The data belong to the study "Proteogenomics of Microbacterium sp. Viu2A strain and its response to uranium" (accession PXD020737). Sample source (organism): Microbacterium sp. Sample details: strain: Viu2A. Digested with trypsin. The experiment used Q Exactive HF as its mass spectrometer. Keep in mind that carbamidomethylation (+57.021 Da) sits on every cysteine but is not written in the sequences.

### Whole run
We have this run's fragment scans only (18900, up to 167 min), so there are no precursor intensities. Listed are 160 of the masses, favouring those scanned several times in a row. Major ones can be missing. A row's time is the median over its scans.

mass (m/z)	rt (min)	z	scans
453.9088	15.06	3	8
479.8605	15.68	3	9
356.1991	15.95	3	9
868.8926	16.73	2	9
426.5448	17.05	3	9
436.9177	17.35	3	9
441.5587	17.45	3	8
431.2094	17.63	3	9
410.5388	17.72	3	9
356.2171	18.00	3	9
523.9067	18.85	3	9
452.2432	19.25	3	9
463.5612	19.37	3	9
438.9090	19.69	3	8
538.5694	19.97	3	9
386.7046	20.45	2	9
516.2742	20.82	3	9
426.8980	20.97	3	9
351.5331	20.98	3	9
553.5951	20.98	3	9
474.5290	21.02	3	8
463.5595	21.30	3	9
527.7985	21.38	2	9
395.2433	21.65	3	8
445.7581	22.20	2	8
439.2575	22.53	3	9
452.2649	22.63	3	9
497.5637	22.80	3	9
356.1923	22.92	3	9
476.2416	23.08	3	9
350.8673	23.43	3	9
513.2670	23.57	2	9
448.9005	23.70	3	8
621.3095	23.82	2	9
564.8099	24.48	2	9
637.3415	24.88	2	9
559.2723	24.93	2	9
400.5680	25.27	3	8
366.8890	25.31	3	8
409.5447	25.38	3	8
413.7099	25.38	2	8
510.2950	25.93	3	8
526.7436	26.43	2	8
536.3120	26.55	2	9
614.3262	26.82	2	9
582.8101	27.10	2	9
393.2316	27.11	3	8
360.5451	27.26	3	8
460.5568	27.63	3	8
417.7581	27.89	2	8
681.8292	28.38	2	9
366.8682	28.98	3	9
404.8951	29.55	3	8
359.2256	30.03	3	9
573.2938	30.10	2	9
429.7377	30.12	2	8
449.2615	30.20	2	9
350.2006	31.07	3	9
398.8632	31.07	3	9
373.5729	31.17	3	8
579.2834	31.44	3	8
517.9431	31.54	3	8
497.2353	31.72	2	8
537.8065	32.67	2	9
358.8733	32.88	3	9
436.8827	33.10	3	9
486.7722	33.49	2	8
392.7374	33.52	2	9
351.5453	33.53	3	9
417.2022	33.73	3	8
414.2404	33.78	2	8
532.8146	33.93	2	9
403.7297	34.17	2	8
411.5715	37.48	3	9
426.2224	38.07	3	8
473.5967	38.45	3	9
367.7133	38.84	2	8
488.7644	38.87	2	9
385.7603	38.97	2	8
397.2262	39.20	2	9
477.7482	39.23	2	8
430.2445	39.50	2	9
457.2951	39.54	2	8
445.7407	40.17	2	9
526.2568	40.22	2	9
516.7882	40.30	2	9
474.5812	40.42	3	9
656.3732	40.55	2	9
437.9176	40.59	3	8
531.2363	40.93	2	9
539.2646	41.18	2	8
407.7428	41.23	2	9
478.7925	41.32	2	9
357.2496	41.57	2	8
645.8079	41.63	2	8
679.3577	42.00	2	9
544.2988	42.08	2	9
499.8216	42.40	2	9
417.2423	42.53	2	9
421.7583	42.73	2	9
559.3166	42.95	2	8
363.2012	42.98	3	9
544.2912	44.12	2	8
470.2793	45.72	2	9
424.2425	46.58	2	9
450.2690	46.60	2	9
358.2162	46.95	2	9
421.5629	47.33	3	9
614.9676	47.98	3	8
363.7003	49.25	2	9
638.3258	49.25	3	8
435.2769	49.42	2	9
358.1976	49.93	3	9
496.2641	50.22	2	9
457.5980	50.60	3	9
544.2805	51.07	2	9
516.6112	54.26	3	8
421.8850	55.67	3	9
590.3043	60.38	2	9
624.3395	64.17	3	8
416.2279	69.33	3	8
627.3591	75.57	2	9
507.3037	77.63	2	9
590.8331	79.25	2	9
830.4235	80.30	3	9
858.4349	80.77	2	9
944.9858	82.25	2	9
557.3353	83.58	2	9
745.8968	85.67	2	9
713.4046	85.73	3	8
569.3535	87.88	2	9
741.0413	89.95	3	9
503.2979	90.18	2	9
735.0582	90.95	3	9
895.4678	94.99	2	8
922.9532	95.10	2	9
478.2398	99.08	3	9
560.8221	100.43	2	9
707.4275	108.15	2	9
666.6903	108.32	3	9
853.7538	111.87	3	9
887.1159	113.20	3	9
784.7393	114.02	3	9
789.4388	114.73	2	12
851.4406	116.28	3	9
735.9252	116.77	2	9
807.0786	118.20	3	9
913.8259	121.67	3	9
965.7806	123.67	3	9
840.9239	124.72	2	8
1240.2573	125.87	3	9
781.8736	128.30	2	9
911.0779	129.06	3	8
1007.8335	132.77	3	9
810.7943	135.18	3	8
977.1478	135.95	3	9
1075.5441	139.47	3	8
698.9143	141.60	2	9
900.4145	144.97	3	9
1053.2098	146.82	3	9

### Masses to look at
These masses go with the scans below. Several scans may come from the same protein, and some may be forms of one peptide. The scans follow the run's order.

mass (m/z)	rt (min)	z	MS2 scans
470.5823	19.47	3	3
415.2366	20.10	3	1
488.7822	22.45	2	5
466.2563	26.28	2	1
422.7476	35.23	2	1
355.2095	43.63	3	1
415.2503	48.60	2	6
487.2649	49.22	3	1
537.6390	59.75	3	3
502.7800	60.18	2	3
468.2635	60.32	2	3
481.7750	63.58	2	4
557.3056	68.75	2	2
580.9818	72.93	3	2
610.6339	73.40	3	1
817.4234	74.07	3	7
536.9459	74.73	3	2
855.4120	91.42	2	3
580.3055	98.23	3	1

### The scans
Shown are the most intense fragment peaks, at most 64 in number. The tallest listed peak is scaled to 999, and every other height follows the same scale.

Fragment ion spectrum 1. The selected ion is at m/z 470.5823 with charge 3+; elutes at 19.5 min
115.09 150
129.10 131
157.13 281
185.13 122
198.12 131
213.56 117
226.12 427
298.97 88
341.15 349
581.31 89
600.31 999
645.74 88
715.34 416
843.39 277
Fragment annotation: 600.31 y6, 715.34 y7 +D, 185.13 b2 +LA, 157.13 a2
Putative peptide: LAALATPGDDPAARA
Estimated confidence: 60%
Lower-ranked matches: none of these (40%)

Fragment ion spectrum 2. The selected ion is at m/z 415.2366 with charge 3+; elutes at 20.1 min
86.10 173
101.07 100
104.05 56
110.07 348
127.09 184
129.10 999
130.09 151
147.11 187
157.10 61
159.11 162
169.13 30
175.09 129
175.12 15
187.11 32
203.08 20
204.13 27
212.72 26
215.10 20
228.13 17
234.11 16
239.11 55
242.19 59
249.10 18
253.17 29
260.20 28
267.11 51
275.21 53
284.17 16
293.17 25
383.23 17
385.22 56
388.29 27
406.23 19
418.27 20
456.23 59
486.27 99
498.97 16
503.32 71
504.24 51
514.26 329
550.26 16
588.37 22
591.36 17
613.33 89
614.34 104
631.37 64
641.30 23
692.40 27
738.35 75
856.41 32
Fragment annotation: 147.11 y1 +K, 275.21 y2 +K, 388.29 y3 +L, 503.32 y4 +D, 631.37 y5 +Q, 385.22 b3 +LRD, 514.26 b4 +E, 613.33 b5 +V, 856.41 b7 +QD, 129.10 y1-H2O, 130.09 y1-NH3, 253.17 b2-NH3, 127.09 b2-NH3^2+, 486.27 a4, 86.10 imm(L/I), 101.07 imm(Q)
Putative peptide: LRDEVQDLKK
Estimated confidence: 99%
Lower-ranked matches: n/a

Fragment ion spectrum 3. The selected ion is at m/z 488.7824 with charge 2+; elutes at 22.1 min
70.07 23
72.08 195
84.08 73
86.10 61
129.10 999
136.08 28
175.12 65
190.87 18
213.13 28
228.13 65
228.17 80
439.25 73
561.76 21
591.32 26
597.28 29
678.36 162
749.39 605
Fragment annotation: 175.12 y1 +R, 591.32 y5, 678.36 y6 +S, 749.39 y7 +A, 439.25 y8^2+ +K, 228.17 b2 +VK, 70.07 imm(P), 72.08 imm(V), 84.08 imm(K-NH3)
Putative peptide: VKASTPFAR
Estimated confidence: 99%
Lower-ranked matches: n/a

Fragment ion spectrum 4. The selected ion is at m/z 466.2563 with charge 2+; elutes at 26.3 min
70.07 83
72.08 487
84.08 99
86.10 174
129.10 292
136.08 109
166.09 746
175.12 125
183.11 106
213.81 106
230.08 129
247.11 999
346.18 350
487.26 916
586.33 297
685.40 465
Fragment annotation: 175.12 y1 +R, 487.26 y5, 586.33 y6 +V, 685.40 y7 +V, 247.11 b2 +VM[Oxidation], 346.18 b3 +V, 183.11 b2-CH4SO, 70.07 imm(P), 72.08 imm(V)
Putative peptide: VM[Oxidation]VVPGSAR
Estimated confidence: 99%
Lower-ranked matches: n/a

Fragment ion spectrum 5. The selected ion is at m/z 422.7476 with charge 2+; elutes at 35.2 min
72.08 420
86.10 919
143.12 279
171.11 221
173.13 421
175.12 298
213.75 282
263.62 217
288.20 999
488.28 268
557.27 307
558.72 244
Fragment annotation: 175.12 y1 +R, 288.20 y2 +L, 488.28 y4 +AE, 171.11 b2 +VA, 143.12 a2, 72.08 imm(V), 86.10 imm(L/I)
Putative peptide: VASVAELR
Estimated confidence: 98%
Lower-ranked matches: n/a

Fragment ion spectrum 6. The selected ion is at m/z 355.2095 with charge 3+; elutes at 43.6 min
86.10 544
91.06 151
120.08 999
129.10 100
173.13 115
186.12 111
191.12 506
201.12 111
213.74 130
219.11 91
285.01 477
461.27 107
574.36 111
Fragment annotation: 461.27 y4, 574.36 y5 +I, 219.11 b2 +AF, 129.10 y1-H2O, 191.12 a2, 173.13 int. SI-CO, 186.12 int. GK, 201.12 int. SI, 86.10 imm(L/I), 120.08 imm(F)
Putative peptide: AFASIIEGKK
Estimated confidence: 90%
Lower-ranked matches: n/a

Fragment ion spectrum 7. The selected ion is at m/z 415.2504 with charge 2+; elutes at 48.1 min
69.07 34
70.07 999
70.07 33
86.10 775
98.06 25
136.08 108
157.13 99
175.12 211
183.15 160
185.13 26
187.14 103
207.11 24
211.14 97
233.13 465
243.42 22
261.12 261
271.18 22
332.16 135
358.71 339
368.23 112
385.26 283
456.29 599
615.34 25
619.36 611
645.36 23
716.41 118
Fragment annotation: 175.12 y1 +R, 385.26 y3 +PI, 456.29 y4 +A, 619.36 y5 +Y, 716.41 y6 +P, 358.71 y6^2+, 211.14 b2 +IP, 271.18 y2-NH3, 368.23 y3-NH3, 183.15 a2, 233.13 int. PY-CO, 261.12 int. PY, 332.16 int. PYA, 70.07 imm(P), 86.10 imm(L/I), 136.08 imm(Y)
Putative peptide: IPYAPIR
Estimated confidence: 99%
Lower-ranked matches: n/a

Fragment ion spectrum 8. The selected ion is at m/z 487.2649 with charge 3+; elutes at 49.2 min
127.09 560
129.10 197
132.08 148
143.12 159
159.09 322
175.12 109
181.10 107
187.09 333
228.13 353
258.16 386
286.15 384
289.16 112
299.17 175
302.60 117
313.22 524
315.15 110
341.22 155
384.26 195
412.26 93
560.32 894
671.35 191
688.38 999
Fragment annotation: 175.12 y1 +R, 289.16 y2 +N, 560.32 y5 +TVA, 228.13 b3 +AGV
Putative peptide: AGVTTLELDTVANR
Estimated confidence: 90%
Lower-ranked matches: n/a

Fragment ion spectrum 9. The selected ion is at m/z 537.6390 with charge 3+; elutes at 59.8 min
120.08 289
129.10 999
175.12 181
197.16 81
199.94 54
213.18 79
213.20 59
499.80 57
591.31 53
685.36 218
Fragment annotation: 175.12 y1 +R, 591.31 y5, 685.36 y11^2+
Putative peptide: KLPERPLWLSSER
Estimated confidence: 90%
Lower-ranked matches: n/a

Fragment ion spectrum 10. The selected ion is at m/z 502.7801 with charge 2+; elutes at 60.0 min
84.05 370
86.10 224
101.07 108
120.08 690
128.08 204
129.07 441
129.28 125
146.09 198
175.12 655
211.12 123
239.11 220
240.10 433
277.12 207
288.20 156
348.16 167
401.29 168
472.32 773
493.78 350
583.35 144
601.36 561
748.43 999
Fragment annotation: 175.12 y1 +R, 288.20 y2 +L, 401.29 y3 +I, 472.32 y4 +A, 601.36 y5 +E, 748.43 y6 +F, 583.35 y5-H2O, 239.11 b2-H2O, 240.10 b2-NH3, 101.07 a1, 493.78 parent-H2O^2+, 277.12 int. FE, 348.16 int. FEA, 84.05 imm(E-H2O), 86.10 imm(L/I), 120.08 imm(F)
Putative peptide: QQFEAILR
Estimated confidence: 99%
Lower-ranked matches: n/a

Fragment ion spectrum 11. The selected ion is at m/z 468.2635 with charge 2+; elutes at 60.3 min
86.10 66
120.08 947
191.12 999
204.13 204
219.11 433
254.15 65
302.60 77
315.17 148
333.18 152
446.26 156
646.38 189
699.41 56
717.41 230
Compared with scan 6, the neutral mass is about 128.09 Da lighter. Shared peaks include scan 6's b2. Shifted by that mass: that scan's y4 to 333.18 (y3 here), y5 to 446.26 (y4 here).
Fragment annotation: 204.13 y2 +GK, 333.18 y3 +E, 446.26 y4 +I, 646.38 y6 +SI, 717.41 y7 +A, 219.11 b2 +AF, 315.17 y3-H2O, 699.41 y7-H2O, 191.12 a2, 86.10 imm(L/I), 120.08 imm(F)
Putative peptide: AFASIIEGK
Estimated confidence: 99%
Lower-ranked matches: n/a

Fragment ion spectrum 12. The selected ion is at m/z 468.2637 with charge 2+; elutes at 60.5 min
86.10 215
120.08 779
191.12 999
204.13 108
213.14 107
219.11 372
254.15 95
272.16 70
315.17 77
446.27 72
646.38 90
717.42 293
The same precursor as scan 11 and at about the same time. Shared peaks include scan 11's b2, y2, y4, y6 and y7.
Fragment annotation: 204.13 y2 +GK, 446.27 y4 +IE, 646.38 y6 +SI, 717.42 y7 +A, 219.11 b2 +AF, 315.17 y3-H2O, 191.12 a2, 254.15 int. ASI-H2O, 272.16 int. ASI, 86.10 imm(L/I), 120.08 imm(F)
Putative peptide: AFASIIEGK
Estimated confidence: 99%
Lower-ranked matches: n/a

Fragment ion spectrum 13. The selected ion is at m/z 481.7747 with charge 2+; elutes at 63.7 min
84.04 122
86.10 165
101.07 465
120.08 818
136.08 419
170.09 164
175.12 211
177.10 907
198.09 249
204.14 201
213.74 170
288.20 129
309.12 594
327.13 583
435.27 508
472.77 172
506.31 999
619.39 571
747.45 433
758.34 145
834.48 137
Fragment annotation: 175.12 y1 +R, 288.20 y2 +L, 435.27 y3 +F, 506.31 y4 +A, 619.39 y5 +L, 747.45 y6 +Q, 834.48 y7 +S, 198.09 b2-H2O, 327.13 b3-NH3, 101.07 a1, 472.77 parent-H2O^2+, 84.04 imm(Q-NH3), 86.10 imm(L/I), 120.08 imm(F)
Putative peptide: QSQLAFLR
Estimated confidence: 99%
Lower-ranked matches: n/a

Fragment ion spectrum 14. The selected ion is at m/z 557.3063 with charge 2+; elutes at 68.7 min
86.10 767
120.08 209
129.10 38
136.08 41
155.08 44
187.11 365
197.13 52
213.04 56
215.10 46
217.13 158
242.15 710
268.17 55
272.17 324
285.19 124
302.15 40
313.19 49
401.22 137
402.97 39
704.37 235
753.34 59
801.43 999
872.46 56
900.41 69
Fragment annotation: 272.17 y2 +PR, 401.22 y3 +E, 704.37 y6 +FGV, 801.43 y7 +P, 872.46 y8 +A, 242.15 b3 +AGL, 313.19 b4 +A, 285.19 a4, 302.15 int. PFG, 86.10 imm(L/I), 120.08 imm(F)
Putative peptide: AGLAPFGVEPR
Estimated confidence: 99%
Lower-ranked matches: n/a

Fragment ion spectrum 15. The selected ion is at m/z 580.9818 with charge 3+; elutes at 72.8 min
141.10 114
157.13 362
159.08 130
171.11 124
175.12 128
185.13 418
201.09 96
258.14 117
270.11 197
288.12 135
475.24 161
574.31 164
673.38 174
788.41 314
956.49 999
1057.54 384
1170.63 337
Fragment annotation: 175.12 y1 +R, 475.24 y3 +HY, 574.31 y4 +V, 673.38 y5 +V, 788.41 y6 +D, 956.49 y8 +PA, 1057.54 y9 +T, 1170.63 y10 +L, 185.13 b2 +IA, 157.13 a2, 159.08 int. SA, 171.11 int. AV, 201.09 int. AE, 258.14 int. SAV, 270.11 int. AES-H2O, 288.12 int. AES
Putative peptide: IAESAVLTPADVVHYR
Estimated confidence: 99%
Lower-ranked matches: n/a

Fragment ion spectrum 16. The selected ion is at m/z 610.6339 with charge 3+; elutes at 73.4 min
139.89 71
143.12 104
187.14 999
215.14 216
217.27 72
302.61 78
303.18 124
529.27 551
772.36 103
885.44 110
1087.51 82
Fragment annotation: 303.18 y2 +QR, 529.27 y4 +PE, 772.36 y6 +QD, 885.44 y7 +I, 215.14 b2 +TL, 187.14 a2
Putative peptide: TLGIEYMHIQDPEQR
Estimated confidence: 90%
Lower-ranked matches: n/a

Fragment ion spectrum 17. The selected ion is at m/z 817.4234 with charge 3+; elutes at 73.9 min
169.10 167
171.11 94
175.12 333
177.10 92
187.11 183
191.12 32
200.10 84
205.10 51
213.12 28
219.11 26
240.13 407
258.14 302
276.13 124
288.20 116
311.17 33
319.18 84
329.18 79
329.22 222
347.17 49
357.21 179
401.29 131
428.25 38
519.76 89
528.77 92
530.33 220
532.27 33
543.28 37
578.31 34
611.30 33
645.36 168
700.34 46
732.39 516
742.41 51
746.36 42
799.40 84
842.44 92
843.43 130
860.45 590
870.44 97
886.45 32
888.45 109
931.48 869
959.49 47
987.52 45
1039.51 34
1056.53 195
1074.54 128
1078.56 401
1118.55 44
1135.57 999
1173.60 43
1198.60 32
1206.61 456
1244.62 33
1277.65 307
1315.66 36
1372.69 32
Fragment annotation: 175.12 y1 +R, 288.20 y2 +I, 401.29 y3 +L, 530.33 y4 +E, 645.36 y5 +D, 732.39 y6 +S, 860.45 y7 +Q, 931.48 y8 +A, 1078.56 y9 +F, 1135.57 y10 +G, 1206.61 y11 +A, 1277.65 y12 +A, 187.11 b2 +VS, 258.14 b3 +A, 357.21 b4 +V, 428.25 b5 +A, 543.28 b6 +D, 742.41 b8 +KA, 886.45 b10 +GS, 987.52 b11 +T, 1074.54 b12 +S, 1173.60 b13 +V, 1372.69 b16 +AAG, 842.44 y7-H2O, 843.43 y7-NH3, 1118.55 y10-NH3, 169.10 b2-H2O, 240.13 b3-H2O, 1056.53 b12-H2O, 528.77 b12-H2O^2+, 578.31 b13-H2O^2+, 329.22 a4, 171.11 int. AV, 177.10 int. GF-CO, 191.12 int. FA-CO, 200.10 int. AQ, 205.10 int. GF, 219.11 int. FA, 276.13 int. AGF, 329.18 int. SAVA, 347.17 int. FAQ
Putative peptide: VSAVADKAGSTSVAAGFAQSDELIR
Estimated confidence: 99%
Lower-ranked matches: n/a

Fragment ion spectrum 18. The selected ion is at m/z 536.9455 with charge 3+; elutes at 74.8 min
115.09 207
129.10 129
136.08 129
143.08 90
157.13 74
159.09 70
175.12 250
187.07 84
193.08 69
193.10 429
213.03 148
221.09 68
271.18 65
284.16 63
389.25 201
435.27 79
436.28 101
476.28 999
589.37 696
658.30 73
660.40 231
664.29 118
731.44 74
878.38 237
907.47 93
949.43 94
Fragment annotation: 175.12 y1 +R, 389.25 y3 +TL, 476.28 y4 +S, 589.37 y5 +L, 660.40 y6 +A, 731.44 y7 +A, 221.09 b2 +GY, 664.29 b6, 878.38 b8 +VD, 949.43 b9 +A, 271.18 y2-NH3, 193.10 a2, 115.09 int. AA-CO, 143.08 int. AA, 187.07 int. DA, 136.08 imm(Y)
Putative peptide: GYDKAEVDAALSTLR
Estimated confidence: 99%
Lower-ranked matches: n/a

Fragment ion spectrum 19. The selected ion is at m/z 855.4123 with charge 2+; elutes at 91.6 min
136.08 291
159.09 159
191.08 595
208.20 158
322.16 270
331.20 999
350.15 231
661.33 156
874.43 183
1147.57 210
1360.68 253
Fragment annotation: 331.20 y3 +PSK, 661.33 y6 +GCI, 1360.68 y13, 350.15 b2 +YW, 322.16 a2, 136.08 imm(Y), 159.09 imm(W)
Putative peptide: YWGGVCLNVGCIPSK
Estimated confidence: 90%
Lower-ranked matches: n/a

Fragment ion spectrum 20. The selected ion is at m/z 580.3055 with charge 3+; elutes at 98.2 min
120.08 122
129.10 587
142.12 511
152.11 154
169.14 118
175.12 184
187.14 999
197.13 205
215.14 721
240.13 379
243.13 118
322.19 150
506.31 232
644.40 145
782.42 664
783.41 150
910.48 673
Fragment annotation: 175.12 y1 +R, 322.19 y2 +F, 506.31 y4 +AL, 782.42 y6 +FE, 910.48 y7 +Q, 215.14 b2 +LT, 197.13 b2-H2O, 187.14 a2, 243.13 int. IE, 120.08 imm(F)
Putative peptide: LTIEDEKQFEALFR
Estimated confidence: 90%
Lower-ranked matches: n/a

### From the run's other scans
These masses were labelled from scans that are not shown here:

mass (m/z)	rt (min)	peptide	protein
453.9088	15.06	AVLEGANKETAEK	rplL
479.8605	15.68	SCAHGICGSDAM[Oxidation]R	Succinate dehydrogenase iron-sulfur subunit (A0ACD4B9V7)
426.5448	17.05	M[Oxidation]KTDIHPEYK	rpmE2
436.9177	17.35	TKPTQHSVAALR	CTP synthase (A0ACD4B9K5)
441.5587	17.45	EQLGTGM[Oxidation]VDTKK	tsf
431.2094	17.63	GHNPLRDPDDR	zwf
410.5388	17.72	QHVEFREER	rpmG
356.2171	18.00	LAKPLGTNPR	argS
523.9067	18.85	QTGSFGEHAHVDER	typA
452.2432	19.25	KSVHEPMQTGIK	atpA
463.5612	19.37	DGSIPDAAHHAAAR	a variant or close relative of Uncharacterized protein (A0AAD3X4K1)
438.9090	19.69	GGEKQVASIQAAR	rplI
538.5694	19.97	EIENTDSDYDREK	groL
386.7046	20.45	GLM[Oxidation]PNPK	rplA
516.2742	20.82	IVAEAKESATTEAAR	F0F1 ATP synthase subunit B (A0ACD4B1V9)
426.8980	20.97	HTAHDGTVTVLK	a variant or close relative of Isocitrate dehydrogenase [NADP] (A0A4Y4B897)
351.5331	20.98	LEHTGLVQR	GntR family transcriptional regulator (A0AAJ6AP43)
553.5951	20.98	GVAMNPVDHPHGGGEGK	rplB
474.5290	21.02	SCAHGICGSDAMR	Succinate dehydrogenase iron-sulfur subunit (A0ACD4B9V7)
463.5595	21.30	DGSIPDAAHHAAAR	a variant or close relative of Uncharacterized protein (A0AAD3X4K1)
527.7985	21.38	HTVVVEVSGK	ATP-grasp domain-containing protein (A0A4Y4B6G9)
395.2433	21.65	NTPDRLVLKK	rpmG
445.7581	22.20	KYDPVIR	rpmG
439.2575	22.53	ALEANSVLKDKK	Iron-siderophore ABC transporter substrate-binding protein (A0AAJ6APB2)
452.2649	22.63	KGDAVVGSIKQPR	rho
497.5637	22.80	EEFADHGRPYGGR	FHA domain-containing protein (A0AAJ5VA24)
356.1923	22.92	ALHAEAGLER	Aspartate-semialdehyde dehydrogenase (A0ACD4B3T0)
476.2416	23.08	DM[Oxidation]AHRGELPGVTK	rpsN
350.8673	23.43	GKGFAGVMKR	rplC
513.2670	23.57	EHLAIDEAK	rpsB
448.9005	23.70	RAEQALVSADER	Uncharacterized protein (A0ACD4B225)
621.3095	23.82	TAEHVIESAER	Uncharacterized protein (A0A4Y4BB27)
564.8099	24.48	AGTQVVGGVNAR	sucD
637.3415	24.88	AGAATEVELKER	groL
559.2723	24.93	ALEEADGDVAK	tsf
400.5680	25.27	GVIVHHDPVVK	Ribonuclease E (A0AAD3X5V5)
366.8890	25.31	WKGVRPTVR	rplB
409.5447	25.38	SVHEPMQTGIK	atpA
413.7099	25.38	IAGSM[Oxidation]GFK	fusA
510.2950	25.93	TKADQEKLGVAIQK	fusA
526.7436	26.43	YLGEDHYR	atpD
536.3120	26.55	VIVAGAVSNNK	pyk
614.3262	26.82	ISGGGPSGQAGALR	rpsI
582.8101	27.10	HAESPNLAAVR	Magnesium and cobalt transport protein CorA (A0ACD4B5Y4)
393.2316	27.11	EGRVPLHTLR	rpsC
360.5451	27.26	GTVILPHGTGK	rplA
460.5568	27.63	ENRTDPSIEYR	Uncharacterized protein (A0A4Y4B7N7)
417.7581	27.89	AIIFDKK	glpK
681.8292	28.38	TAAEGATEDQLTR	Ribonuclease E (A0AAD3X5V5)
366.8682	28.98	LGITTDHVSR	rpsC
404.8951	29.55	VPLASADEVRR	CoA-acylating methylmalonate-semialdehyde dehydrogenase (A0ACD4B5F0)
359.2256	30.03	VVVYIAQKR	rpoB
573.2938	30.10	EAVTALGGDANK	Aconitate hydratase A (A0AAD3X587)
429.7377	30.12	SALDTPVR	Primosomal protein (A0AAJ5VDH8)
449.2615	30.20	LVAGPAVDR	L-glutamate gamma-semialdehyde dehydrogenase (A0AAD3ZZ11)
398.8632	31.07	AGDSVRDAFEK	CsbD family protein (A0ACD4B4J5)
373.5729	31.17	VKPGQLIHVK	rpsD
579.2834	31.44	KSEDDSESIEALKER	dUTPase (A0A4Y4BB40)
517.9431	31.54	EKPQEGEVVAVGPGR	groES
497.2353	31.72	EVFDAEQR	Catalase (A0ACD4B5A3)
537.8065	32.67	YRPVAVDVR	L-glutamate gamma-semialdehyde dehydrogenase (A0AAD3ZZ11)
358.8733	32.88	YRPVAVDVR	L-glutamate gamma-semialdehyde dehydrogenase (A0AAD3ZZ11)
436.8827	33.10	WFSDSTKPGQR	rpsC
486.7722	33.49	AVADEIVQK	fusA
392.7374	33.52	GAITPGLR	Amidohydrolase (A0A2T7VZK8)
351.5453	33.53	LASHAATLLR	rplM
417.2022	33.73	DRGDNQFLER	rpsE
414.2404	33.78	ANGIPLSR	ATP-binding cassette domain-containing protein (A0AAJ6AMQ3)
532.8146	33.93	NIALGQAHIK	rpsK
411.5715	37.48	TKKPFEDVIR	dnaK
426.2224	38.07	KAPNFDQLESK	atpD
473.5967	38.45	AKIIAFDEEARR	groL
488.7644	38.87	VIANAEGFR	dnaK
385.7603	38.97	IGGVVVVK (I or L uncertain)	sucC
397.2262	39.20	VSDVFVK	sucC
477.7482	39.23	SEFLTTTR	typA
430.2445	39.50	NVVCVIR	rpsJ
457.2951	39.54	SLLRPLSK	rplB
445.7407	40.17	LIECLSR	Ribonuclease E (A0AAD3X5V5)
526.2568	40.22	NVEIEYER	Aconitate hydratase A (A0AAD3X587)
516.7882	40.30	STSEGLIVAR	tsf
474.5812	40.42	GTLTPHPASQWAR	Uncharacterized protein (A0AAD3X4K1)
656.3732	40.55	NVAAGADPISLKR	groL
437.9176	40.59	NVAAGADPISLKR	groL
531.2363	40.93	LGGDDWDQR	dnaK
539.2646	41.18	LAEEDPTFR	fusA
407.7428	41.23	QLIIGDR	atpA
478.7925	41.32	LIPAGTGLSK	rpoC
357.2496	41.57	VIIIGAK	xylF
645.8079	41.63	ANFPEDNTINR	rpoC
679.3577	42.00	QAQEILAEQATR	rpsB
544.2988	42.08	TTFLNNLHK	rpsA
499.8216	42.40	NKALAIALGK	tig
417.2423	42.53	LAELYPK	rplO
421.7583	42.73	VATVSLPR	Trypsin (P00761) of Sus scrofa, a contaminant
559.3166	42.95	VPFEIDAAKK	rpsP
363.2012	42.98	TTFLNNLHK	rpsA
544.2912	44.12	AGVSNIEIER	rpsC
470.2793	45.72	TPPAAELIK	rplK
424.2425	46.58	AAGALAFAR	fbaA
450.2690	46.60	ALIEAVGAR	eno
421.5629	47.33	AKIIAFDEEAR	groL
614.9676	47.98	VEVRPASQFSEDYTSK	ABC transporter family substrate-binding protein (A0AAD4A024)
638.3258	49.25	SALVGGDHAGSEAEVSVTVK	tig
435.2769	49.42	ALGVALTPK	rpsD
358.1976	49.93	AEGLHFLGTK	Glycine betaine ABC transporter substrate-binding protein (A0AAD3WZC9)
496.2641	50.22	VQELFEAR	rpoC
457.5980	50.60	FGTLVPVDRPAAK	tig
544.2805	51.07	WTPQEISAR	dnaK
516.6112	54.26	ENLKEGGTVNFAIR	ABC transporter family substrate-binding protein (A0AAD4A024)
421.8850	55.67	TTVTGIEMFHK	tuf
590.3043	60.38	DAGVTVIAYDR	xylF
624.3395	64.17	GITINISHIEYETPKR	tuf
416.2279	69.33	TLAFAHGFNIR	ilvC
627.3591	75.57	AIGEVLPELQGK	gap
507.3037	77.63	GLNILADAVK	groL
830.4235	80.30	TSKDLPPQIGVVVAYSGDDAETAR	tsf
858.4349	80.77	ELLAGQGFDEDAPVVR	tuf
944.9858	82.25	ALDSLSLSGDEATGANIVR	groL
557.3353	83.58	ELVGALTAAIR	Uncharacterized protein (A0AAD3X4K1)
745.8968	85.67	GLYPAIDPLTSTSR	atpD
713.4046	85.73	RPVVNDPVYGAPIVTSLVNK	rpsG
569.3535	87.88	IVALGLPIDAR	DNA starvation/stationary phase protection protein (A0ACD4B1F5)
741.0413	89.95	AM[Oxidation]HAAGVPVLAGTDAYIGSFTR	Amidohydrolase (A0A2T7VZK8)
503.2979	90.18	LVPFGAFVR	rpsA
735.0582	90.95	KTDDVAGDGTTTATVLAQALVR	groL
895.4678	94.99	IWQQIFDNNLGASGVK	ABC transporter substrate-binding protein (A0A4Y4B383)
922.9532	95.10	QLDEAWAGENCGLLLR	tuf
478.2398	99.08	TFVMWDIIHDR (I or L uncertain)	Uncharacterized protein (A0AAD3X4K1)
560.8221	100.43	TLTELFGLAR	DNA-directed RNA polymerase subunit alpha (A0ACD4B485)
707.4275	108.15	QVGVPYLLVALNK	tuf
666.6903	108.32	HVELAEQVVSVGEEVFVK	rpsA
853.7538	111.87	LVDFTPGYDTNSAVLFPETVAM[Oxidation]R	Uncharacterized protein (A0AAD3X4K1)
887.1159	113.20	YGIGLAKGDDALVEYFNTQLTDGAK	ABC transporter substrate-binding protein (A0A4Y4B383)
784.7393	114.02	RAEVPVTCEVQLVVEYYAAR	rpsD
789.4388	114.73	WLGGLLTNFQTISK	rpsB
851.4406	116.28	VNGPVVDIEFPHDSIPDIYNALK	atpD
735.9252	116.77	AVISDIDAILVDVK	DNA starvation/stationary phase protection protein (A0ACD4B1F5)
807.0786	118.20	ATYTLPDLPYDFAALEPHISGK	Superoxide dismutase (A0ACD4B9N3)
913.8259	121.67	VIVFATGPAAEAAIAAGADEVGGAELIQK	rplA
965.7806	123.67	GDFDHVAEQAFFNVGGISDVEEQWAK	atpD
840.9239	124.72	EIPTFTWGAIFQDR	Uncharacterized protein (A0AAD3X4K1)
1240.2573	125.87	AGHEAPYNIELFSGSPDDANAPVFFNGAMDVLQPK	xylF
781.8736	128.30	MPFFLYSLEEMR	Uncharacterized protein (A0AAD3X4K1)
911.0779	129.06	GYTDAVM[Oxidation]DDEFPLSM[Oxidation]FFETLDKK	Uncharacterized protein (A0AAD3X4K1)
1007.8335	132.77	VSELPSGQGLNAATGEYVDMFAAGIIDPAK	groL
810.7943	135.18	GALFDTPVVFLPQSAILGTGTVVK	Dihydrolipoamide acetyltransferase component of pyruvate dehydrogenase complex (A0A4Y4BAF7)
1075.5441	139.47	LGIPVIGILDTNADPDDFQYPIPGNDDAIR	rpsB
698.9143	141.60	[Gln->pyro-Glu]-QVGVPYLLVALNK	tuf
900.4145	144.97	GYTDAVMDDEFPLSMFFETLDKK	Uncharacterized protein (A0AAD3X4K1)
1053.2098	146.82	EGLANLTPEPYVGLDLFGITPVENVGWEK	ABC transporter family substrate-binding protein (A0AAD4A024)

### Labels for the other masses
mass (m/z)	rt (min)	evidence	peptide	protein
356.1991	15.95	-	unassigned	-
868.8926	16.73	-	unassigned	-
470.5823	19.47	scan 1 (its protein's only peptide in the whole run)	LAALATPGDDPAARA (uncertain)	DUF402 domain-containing protein (A0A2T7VWZ3), if the peptide is right (rests on one peptide)
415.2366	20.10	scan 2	LRDEVQDLKK	UvrABC system protein B (A0A2T7VPY3)
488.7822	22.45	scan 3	VKASTPFAR	F0F1 ATP synthase subunit gamma (A0ACD4B256)
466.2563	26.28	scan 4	VM[Oxidation]VVPGSAR	leuC
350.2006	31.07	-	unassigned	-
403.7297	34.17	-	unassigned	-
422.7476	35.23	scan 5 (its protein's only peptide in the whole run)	VASVAELR	HAD hydrolase-like protein (A0AAD3WZJ7) (rests on one peptide)
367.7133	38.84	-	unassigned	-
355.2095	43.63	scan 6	AFASIIEGKK	leuC
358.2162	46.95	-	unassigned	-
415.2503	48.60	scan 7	IPYAPIR	Multifunctional oxoglutarate decarboxylase/oxoglutarate dehydrogenase thiamine pyrophosphate-binding subunit/dihydrolipoyllysine-residue succinyltransferase subunit (A0AAD3ZZE2)
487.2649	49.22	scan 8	AGVTTLELDTVANR	map
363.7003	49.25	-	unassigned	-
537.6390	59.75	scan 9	KLPERPLWLSSER	ftsH
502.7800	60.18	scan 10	QQFEAILR	Cell division initiation protein (A0A4Y4B7L8)
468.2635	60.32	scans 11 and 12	AFASIIEGK	leuC
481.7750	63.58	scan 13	QSQLAFLR	valS
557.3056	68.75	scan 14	AGLAPFGVEPR	map
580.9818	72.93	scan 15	IAESAVLTPADVVHYR	trpC1
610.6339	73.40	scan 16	TLGIEYMHIQDPEQR	Multifunctional oxoglutarate decarboxylase/oxoglutarate dehydrogenase thiamine pyrophosphate-binding subunit/dihydrolipoyllysine-residue succinyltransferase subunit (A0AAD3ZZE2)
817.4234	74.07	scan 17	VSAVADKAGSTSVAAGFAQSDELIR	DNA starvation/stationary phase protection protein (A0ACD4B1F5)
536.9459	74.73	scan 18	GYDKAEVDAALSTLR	Cell division initiation protein (A0A4Y4B7L8)
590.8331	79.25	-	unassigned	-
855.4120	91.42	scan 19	YWGGVCLNVGCIPSK	lpdA
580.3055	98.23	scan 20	LTIEDEKQFEALFR	valS
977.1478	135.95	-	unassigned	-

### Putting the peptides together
- Scans 4, 6, 11 and 12: 3 peptides of 3-isopropylmalate dehydratase large subunit (leuC, A0ACD4B1P6, Microbacterium maritypicum). These scans cover residues 369-378 and 385-393 of its 481 residues.
- Scans 7 and 16: 2 peptides of Multifunctional oxoglutarate decarboxylase/oxoglutarate dehydrogenase thiamine pyrophosphate-binding subunit/dihydrolipoyllysine-residue succinyltransferase subunit (F6W70_06085, A0AAD3ZZE2, Microbacterium maritypicum). These scans cover residues 366-372 and 464-478 of its 1228 residues.
- Scans 8 and 14: 2 peptides of Type I methionyl aminopeptidase (map, A0ACD4B3R9, Microbacterium maritypicum). These scans cover residues 36-49 and 269-279 of its 283 residues.
- Scans 10 and 18: 2 peptides of Cell division initiation protein (MLI01_26730, A0A4Y4B7L8, Microbacterium maritypicum). These scans cover residues 56-70 and 145-152 of its 479 residues.
- Scans 13 and 20: 2 peptides of Valine--tRNA ligase (valS, A0AAD3X5E4, Microbacterium maritypicum). These scans cover residues 155-168 and 190-197 of its 871 residues.